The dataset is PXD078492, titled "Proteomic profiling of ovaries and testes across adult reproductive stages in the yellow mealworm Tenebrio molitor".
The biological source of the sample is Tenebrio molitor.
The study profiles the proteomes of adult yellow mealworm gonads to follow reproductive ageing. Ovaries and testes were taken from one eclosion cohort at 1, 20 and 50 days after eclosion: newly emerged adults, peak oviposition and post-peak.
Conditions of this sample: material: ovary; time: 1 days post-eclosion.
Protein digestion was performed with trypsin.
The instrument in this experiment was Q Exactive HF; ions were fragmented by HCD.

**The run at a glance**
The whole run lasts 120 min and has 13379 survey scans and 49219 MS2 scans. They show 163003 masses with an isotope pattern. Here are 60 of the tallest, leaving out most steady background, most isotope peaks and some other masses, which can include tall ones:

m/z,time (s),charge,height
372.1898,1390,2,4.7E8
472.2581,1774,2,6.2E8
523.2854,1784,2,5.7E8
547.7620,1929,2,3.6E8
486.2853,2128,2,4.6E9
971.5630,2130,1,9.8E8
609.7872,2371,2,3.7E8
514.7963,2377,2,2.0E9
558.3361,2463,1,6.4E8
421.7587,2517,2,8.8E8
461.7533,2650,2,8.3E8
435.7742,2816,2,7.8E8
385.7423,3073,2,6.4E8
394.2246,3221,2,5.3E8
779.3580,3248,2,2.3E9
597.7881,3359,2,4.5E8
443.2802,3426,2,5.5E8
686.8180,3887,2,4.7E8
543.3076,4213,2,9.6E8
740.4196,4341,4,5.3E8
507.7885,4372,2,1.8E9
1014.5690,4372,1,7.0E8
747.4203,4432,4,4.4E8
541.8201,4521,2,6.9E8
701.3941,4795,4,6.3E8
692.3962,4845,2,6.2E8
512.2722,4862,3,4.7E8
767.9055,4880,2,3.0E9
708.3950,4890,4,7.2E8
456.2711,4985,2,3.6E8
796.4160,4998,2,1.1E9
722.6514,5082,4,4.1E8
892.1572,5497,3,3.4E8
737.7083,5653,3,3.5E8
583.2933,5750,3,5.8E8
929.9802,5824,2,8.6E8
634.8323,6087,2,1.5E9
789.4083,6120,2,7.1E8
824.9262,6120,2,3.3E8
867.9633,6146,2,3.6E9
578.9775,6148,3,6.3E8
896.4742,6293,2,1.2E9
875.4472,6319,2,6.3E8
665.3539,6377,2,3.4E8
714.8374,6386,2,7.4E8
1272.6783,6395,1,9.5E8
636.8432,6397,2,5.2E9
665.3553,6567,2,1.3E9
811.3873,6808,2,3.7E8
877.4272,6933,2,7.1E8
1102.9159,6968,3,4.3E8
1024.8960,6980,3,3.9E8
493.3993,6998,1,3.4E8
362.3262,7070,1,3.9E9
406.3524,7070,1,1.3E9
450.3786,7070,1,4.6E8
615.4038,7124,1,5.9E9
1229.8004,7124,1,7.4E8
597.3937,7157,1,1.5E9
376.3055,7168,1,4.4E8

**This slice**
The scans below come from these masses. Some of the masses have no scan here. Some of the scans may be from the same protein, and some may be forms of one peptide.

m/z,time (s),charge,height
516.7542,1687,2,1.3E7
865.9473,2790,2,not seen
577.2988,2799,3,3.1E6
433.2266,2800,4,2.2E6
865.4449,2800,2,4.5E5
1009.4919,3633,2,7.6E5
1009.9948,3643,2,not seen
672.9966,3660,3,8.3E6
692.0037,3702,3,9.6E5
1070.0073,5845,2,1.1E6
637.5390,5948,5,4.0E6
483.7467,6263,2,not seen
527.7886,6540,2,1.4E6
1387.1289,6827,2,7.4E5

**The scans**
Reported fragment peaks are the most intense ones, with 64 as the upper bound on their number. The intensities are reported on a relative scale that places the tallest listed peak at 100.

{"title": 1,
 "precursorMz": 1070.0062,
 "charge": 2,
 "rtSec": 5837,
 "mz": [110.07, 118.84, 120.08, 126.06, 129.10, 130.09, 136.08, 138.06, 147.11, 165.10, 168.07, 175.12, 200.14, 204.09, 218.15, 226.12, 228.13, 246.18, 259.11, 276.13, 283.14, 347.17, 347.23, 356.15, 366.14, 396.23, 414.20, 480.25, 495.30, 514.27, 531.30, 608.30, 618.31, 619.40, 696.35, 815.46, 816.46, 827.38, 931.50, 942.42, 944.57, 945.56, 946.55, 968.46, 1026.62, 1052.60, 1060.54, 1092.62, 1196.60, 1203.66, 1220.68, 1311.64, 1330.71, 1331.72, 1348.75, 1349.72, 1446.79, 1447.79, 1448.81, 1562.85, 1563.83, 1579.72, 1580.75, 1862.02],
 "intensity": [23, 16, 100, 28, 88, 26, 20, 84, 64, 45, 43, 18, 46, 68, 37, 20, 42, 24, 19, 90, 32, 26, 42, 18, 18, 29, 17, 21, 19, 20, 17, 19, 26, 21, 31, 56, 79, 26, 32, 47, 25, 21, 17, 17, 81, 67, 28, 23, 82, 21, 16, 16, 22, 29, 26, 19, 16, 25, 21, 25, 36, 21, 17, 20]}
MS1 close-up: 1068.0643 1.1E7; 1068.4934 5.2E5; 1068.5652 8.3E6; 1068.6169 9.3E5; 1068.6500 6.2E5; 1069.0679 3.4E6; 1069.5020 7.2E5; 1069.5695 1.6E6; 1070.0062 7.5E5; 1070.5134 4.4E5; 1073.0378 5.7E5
Potential peptides:
- GPQLYHMDPSGTFVQFDAK isolated at M+1 - 99%
From: Proteasome subunit alpha type (GEV33_004250, A0A8J6LMW3)
Annotation: 147.11 = y1, 218.15 = y2, 480.25 = y4, 1196.60 = y11, 1579.72 = y14, 283.14 = b3, 396.23 = b4, 696.35 = b6, 827.38 = b7, 942.42 = b8, 129.10 = y1-H2O, 130.09 = y1-NH3, 200.14 = y2-H2O, 110.07 = imm. H, 120.08 = imm. F, 136.08 = imm. Y

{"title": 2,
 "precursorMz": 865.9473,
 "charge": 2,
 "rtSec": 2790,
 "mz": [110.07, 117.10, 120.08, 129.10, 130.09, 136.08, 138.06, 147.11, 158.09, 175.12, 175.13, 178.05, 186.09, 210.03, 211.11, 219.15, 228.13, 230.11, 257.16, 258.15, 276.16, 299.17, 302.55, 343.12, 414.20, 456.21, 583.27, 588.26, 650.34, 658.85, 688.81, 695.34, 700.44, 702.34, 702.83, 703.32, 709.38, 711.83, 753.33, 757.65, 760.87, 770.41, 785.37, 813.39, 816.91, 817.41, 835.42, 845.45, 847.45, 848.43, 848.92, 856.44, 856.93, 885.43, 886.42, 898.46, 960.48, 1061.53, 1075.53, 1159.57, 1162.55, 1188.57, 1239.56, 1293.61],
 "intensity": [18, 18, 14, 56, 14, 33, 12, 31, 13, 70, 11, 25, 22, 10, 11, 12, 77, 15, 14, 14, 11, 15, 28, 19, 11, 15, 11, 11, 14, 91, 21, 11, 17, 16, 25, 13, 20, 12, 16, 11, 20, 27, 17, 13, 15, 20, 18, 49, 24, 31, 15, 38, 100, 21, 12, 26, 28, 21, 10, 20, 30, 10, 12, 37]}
Potential peptides:
- NAIDKLDDTELNGRR isolated at M+1 - 99%
From: RRM domain-containing protein (GEV33_002111, A0A8J6HTY3)
Annotation: 175.12 = y1, 845.45 = y7, 960.48 = y8, 658.85 = y11^2+, 186.09 = b2, 299.17 = b3, 414.20 = b4, 770.41 = b7, 885.43 = b8, 650.34 = y11-NH3^2+, 158.09 = a2, 856.44 = parent-H2O^2+, 856.93 = parent-NH3^2+

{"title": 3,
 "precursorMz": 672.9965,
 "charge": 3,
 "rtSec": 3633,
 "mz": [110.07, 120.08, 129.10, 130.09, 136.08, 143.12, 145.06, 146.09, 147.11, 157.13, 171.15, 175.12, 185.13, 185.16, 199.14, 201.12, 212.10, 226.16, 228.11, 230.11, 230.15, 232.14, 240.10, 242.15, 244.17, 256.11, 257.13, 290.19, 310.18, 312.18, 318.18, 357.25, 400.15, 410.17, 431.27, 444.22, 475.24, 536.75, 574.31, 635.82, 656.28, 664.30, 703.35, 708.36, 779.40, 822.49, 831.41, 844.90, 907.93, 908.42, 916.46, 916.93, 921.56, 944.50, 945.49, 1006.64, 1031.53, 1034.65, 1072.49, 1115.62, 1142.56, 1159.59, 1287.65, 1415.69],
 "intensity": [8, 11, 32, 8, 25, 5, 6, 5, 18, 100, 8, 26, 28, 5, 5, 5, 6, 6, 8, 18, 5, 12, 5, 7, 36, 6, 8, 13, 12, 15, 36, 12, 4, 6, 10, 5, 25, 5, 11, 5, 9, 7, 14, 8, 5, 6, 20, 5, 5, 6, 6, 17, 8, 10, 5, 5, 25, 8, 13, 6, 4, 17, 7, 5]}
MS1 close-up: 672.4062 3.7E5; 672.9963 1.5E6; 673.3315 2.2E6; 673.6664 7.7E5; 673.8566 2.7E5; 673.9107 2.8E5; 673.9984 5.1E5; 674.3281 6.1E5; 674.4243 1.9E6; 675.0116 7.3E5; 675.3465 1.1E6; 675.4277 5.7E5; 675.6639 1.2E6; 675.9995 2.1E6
Potential peptides:
- AIGSGSEGAQQSLQEVYHR - 99%
From: Proteasome subunit alpha type (GEV33_004250, A0A8J6LMW3)
Annotation: 175.12 = y1, 312.18 = y2, 475.24 = y3, 574.31 = y4, 703.35 = y5, 831.41 = y6, 944.50 = y7, 1031.53 = y8, 1159.59 = y9, 1287.65 = y10, 1415.69 = y12, 708.36 = y12^2+, 844.90 = y15^2+, 916.93 = y17^2+, 185.13 = b2, 242.15 = b3, 1142.56 = y9-NH3, 635.82 = y10-NH3^2+, 907.93 = y17-H2O^2+, 908.42 = y17-NH3^2+, 157.13 = a2, 145.06 = internal GS, 201.12 = internal SL, 257.13 = internal QQ, 110.07 = imm. H, 136.08 = imm. Y

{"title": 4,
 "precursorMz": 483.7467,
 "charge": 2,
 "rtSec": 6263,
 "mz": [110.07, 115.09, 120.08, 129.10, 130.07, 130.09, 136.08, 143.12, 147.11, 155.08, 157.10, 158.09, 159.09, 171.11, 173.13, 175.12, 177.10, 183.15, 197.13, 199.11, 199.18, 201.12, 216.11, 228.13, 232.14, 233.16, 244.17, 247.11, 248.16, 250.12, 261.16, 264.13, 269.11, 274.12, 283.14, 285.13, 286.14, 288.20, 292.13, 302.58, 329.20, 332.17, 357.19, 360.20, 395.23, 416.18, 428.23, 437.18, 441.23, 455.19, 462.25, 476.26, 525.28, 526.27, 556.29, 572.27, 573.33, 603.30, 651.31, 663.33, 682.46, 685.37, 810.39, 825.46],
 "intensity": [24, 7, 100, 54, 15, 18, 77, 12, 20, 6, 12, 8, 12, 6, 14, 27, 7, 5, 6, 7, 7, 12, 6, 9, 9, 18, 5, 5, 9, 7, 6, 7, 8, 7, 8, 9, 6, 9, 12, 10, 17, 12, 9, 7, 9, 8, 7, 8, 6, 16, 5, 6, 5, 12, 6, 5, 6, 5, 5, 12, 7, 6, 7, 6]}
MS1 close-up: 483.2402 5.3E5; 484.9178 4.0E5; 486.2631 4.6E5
Potential peptides:
- (+43.01)-LFHMFTK - 90%
From: Proteasome subunit alpha type (GEV33_004250, A0A8J6LMW3)
Annotation: 147.11 = y1, 248.16 = y2, 395.23 = y3, 526.27 = y4, 663.33 = y5, 332.17 = y5^2+, 810.39 = y6, 157.10 = b1, 441.23 = b3, 572.27 = b4, 130.09 = y1-NH3, 129.10 = a1, 416.18 = internal FHM, 110.07 = imm. H, 120.08 = imm. F

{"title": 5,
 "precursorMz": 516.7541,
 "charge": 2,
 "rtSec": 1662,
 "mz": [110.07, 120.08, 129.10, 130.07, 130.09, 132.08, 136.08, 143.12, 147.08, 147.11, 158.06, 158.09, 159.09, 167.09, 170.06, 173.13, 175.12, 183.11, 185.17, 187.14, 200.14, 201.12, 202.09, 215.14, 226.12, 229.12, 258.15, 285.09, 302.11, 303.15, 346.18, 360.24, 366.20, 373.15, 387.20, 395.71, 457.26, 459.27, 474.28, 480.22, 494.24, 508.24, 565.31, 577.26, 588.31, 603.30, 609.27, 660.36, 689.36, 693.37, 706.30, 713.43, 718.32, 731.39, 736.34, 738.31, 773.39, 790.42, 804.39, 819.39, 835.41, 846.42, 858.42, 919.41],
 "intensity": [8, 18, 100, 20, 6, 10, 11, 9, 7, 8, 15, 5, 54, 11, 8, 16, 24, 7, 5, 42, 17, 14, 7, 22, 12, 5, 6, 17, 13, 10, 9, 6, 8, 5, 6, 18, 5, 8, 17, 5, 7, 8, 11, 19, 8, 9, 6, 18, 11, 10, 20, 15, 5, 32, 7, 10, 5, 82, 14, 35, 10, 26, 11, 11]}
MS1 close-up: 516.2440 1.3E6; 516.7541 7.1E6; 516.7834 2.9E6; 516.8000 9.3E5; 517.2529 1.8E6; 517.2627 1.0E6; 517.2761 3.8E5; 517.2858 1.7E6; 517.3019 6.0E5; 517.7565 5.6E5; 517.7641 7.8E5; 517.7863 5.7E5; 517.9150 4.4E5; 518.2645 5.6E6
Potential peptides:
- LDDTELNGR - 90%
From: RRM domain-containing protein (GEV33_002111, A0A8J6HTY3)
Annotation: 175.12 = y1, 346.18 = y3, 459.27 = y4, 588.31 = y5, 689.36 = y6, 804.39 = y7, 919.41 = y8, 229.12 = b2, 158.09 = y1-NH3, 201.12 = a2, 508.24 = parent-NH3^2+

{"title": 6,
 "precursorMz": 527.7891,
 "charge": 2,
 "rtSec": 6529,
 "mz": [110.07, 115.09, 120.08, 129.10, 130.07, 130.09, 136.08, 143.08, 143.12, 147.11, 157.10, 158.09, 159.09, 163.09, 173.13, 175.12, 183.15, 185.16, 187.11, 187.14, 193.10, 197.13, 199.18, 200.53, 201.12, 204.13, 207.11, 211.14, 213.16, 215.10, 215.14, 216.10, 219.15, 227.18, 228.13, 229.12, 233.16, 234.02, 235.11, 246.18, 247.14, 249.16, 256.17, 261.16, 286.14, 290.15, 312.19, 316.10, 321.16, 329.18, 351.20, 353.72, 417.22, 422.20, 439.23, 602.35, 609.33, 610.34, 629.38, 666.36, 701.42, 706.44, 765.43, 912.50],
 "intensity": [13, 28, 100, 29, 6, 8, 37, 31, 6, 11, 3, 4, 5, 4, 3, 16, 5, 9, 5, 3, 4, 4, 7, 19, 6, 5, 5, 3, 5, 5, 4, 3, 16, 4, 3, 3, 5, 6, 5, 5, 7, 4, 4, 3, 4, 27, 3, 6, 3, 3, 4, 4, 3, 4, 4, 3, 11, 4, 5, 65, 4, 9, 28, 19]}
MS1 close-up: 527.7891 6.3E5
Potential peptides:
- (+43.01)-VFVGGLTYR - 90%
From: RRM domain-containing protein (GEV33_002111, A0A8J6HTY3)
Annotation: 175.12 = y1, 439.23 = y3, 609.33 = y5, 666.36 = y6, 765.43 = y7, 912.50 = y8, 143.08 = b1, 290.15 = b2, 158.09 = y1-NH3, 321.16 = y2-NH3, 422.20 = y3-NH3, 115.09 = a1, 129.10 = internal VG-CO, 157.10 = internal VG, 187.14 = internal LT-CO, 197.13 = internal LT-H2O, 215.14 = internal LT, 219.15 = internal FV-CO, 228.13 = internal GGL, 247.14 = internal FV, 329.18 = internal GGLT, 120.08 = imm. F, 136.08 = imm. Y

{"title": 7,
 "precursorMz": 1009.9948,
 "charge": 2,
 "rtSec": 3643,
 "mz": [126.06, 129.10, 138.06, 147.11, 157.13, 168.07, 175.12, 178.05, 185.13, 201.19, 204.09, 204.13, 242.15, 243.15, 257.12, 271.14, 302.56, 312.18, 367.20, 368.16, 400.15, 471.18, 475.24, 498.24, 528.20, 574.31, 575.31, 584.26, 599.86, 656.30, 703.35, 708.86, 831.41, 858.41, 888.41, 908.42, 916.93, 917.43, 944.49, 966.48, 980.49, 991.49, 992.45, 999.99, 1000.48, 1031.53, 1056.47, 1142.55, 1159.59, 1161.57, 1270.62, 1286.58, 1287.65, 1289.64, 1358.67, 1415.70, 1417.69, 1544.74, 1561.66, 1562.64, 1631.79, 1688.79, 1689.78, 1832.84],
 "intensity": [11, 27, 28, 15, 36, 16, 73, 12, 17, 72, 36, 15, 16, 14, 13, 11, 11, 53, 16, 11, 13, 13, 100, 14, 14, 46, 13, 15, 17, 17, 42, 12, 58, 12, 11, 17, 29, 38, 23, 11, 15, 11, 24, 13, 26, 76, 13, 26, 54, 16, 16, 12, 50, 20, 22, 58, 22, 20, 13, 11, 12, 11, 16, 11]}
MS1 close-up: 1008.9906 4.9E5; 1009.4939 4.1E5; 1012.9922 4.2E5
Potential peptides:
- AIGSGSEGAQQSLQEVYHR isolated at M+2 - 99%
From: Proteasome subunit alpha type (GEV33_004250, A0A8J6LMW3)
Annotation: 175.12 = y1, 312.18 = y2, 475.24 = y3, 574.31 = y4, 703.35 = y5, 831.41 = y6, 944.49 = y7, 1031.53 = y8, 1159.59 = y9, 1287.65 = y10, 1358.67 = y11, 1415.70 = y12, 1544.74 = y13, 1631.79 = y14, 1688.79 = y15, 888.41 = y16^2+, 1832.84 = y17, 916.93 = y17^2+, 185.13 = b2, 242.15 = b3, 858.41 = b10, 1142.55 = y9-NH3, 1270.62 = y10-NH3, 908.42 = y17-NH3^2+, 584.26 = b7-H2O, 1056.47 = b12-NH3, 157.13 = a2, 999.99 = parent-H2O^2+, 1000.48 = parent-NH3^2+, 257.12 = internal QQ, 917.43 = y17^2+ isotope

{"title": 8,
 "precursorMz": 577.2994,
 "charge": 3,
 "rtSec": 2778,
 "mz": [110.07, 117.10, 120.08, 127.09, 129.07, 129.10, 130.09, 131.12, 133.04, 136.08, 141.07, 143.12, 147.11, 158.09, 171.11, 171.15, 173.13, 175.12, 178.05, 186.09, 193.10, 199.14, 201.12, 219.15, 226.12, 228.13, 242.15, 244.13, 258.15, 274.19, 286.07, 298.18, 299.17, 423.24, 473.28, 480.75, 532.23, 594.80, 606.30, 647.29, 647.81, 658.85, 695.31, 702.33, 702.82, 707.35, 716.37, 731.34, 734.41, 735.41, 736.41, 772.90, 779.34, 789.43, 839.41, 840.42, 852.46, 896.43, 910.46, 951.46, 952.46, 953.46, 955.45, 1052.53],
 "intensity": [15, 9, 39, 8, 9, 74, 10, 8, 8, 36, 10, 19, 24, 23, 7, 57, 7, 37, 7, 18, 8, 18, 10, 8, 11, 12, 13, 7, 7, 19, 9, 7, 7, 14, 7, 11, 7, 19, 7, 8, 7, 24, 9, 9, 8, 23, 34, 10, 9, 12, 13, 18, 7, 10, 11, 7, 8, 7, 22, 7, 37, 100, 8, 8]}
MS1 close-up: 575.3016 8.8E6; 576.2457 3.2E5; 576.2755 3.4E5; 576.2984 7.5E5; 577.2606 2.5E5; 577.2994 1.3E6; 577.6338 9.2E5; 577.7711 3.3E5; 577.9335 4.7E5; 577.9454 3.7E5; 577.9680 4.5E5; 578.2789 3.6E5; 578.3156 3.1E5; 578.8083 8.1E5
Potential peptides:
- NAIDKLDDTELNGRR - 99%
From: RRM domain-containing protein (GEV33_002111, A0A8J6HTY3)
Annotation: 175.12 = y1, 423.24 = y7^2+, 480.75 = y8^2+, 594.80 = y10^2+, 658.85 = y11^2+, 716.37 = y12^2+, 772.90 = y13^2+, 186.09 = b2, 299.17 = b3, 158.09 = a2

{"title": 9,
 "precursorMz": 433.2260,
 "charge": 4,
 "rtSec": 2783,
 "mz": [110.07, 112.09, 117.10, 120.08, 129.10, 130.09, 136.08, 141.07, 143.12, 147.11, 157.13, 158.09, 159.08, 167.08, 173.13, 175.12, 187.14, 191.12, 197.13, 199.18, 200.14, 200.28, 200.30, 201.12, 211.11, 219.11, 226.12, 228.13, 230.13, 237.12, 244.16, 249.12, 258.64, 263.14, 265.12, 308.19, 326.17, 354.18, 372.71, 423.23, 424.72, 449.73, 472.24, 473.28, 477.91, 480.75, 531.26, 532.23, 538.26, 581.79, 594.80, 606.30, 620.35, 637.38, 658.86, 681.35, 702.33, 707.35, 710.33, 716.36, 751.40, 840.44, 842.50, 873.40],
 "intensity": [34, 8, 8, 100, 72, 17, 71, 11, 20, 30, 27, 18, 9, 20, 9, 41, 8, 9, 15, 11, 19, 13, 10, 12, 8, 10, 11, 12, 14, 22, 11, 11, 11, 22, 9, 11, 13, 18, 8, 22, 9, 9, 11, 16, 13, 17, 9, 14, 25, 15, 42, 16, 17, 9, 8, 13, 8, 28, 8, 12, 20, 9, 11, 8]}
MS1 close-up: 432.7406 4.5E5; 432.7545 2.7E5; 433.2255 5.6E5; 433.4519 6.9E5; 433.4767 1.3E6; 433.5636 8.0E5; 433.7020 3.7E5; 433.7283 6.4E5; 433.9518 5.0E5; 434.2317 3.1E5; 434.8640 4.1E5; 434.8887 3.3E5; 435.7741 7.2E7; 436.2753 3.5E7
Same neutral mass as scan 8, in a different charge state and at about the same time. Recurring here: scan 8's y1, y7^2+, y8^2+, y10^2+, y11^2+ and y12^2+.
Potential peptides:
- NAIDKLDDTELNGRR - 98%
From: RRM domain-containing protein (GEV33_002111, A0A8J6HTY3)
Annotation: 175.12 = y1, 130.09 = y3^3+, 308.19 = y5^2+, 372.71 = y6^2+, 423.23 = y7^2+, 480.75 = y8^2+, 538.26 = y9^2+, 594.80 = y10^2+, 658.86 = y11^2+, 716.36 = y12^2+, 477.91 = y12^3+, 472.24 = y8-NH3^2+, 707.35 = y12-H2O^2+, 263.14 = b5-NH3^2+, 637.38 = b6-H2O, 606.30 = b11-NH3^2+, 158.09 = a2, 112.09 = imm. R-NH3

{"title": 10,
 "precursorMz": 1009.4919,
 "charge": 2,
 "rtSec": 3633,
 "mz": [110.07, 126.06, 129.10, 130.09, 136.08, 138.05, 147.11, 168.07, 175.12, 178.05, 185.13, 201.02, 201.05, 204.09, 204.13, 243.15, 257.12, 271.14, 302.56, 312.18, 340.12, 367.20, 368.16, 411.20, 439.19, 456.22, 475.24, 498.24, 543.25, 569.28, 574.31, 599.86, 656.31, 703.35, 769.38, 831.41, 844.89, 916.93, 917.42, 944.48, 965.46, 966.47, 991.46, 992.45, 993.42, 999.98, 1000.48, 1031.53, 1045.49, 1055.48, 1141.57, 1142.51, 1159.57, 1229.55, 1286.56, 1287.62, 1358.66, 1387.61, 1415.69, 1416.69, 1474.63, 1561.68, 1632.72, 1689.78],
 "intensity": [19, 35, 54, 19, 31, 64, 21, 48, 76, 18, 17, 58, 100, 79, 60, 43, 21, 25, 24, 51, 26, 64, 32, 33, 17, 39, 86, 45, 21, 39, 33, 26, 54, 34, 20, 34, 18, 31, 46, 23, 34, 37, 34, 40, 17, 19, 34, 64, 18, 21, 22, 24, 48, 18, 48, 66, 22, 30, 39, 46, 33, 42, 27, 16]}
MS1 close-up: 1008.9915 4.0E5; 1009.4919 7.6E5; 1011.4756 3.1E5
Potential peptides:
- AIGSGSEGAQQSLQEVYHR isolated at M+1 - 99%
From: Proteasome subunit alpha type (GEV33_004250, A0A8J6LMW3)
Annotation: 175.12 = y1, 312.18 = y2, 475.24 = y3, 574.31 = y4, 703.35 = y5, 831.41 = y6, 944.48 = y7, 1031.53 = y8, 1159.57 = y9, 1287.62 = y10, 1358.66 = y11, 1415.69 = y12, 844.89 = y15^2+, 916.93 = y17^2+, 185.13 = b2, 1141.57 = y9-H2O, 1055.48 = b12-H2O, 999.98 = parent-H2O^2+, 1000.48 = parent-NH3^2+, 257.12 = internal GAQ, 110.07 = imm. H, 136.08 = imm. Y, 917.42 = y17^2+ isotope, 1416.69 = y12 isotope

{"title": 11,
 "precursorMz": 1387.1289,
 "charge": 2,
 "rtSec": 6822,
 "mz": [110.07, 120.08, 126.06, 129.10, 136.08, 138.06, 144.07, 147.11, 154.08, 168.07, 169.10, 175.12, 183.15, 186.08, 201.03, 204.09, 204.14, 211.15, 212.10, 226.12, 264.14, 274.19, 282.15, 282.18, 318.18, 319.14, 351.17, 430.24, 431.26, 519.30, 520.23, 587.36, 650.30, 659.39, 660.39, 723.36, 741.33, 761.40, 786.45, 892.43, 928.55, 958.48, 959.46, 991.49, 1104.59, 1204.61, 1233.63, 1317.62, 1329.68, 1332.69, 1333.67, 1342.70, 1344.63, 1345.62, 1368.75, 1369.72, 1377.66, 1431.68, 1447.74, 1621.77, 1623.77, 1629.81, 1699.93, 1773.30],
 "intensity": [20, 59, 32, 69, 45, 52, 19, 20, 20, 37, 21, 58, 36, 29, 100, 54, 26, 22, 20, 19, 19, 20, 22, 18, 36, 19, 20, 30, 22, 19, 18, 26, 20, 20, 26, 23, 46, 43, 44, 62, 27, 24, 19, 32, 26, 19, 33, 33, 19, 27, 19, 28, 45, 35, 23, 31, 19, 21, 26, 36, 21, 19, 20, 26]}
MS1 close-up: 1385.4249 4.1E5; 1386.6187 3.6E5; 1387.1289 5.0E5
Potential peptides:
- NGFAFVEFDDYRDADDAVYELNGK isolated at M+3 - 75%
From: RRM domain-containing protein (GEV33_002111, A0A8J6HTY3), if the peptide is right
Annotation: 147.11 = y1, 204.14 = y2, 318.18 = y3, 431.26 = y4, 723.36 = y6, 319.14 = b3, 129.10 = y1-H2O, 520.23 = b5-NH3, 120.08 = imm. F, 136.08 = imm. Y

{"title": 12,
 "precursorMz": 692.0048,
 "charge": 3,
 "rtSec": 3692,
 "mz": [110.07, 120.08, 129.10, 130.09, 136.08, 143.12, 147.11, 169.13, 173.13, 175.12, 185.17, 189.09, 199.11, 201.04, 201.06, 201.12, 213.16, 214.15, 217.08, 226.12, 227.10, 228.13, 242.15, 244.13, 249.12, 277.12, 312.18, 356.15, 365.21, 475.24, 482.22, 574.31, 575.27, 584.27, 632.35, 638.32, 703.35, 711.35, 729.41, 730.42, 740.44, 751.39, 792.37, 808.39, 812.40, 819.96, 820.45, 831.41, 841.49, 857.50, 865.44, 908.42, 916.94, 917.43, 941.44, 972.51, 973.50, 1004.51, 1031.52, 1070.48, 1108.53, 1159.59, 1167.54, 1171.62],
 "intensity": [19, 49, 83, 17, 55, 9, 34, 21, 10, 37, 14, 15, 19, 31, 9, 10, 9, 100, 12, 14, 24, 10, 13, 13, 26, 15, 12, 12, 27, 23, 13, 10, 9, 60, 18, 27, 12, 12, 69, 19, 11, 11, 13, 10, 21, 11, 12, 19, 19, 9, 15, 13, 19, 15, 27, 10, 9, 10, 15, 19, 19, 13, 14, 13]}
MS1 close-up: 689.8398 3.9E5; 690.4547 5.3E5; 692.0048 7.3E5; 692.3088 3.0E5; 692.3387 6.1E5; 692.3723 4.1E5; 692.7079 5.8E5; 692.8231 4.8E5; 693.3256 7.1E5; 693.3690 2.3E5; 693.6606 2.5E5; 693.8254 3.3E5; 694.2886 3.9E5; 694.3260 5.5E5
Relative to scan 3, the neutral mass is about 57.02 Da heavier. Recurring here: that scan's y2, y3, y4, y5, y6, y8, y9 and y17^2+. Moved by the same mass: scan 3's b2 to 242.15.
Potential peptides:
- (+57.02)-AIGSGSEGAQQSLQEVYHR - 65%
From: Proteasome subunit alpha type (GEV33_004250, A0A8J6LMW3), if the peptide is right
Annotation: 175.12 = y1, 312.18 = y2, 475.24 = y3, 574.31 = y4, 703.35 = y5, 831.41 = y6, 1031.52 = y8, 1159.59 = y9, 916.94 = y17^2+, 242.15 = b2, 908.42 = y17-NH3^2+, 941.44 = b18-H2O^2+, 214.15 = a2, 110.07 = imm. H, 136.08 = imm. Y

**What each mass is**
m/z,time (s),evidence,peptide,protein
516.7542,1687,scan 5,LDDTELNGR,RRM domain-containing protein (A0A8J6HTY3)
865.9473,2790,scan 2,NAIDKLDDTELNGRR isolated at M+1,RRM domain-containing protein (A0A8J6HTY3)
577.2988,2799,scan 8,NAIDKLDDTELNGRR,RRM domain-containing protein (A0A8J6HTY3)
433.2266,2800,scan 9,NAIDKLDDTELNGRR,RRM domain-containing protein (A0A8J6HTY3)
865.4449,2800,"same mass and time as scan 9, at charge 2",NAIDKLDDTELNGRR,RRM domain-containing protein (A0A8J6HTY3)
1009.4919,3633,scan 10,AIGSGSEGAQQSLQEVYHR isolated at M+1,Proteasome subunit alpha type (A0A8J6LMW3)
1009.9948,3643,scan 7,AIGSGSEGAQQSLQEVYHR isolated at M+2,Proteasome subunit alpha type (A0A8J6LMW3)
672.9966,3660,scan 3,AIGSGSEGAQQSLQEVYHR,Proteasome subunit alpha type (A0A8J6LMW3)
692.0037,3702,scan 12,(+57.02)-AIGSGSEGAQQSLQEVYHR (uncertain),"Proteasome subunit alpha type (A0A8J6LMW3), if the peptide is right"
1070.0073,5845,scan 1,GPQLYHMDPSGTFVQFDAK isolated at M+1,Proteasome subunit alpha type (A0A8J6LMW3)
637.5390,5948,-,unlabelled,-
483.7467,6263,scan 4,(+43.01)-LFHMFTK,Proteasome subunit alpha type (A0A8J6LMW3)
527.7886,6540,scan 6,(+43.01)-VFVGGLTYR,RRM domain-containing protein (A0A8J6HTY3)
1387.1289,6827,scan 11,NGFAFVEFDDYRDADDAVYELNGK isolated at M+3 (uncertain),"RRM domain-containing protein (A0A8J6HTY3), if the peptide is right"

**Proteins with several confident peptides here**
- Scans 1, 3, 4, 7 and 10: 3 peptides of Proteasome subunit alpha type (GEV33_004250, A0A8J6LMW3). These scans cover residues 150-187 and 225-231 of its 242 residues. Scan 12 may belong here too.
- Scans 2, 5, 6, 8 and 9: 3 peptides of RRM domain-containing protein (GEV33_002111, A0A8J6HTY3). These scans cover residues 5-13 and 160-174 of its 301 residues. Scan 11 may belong here too.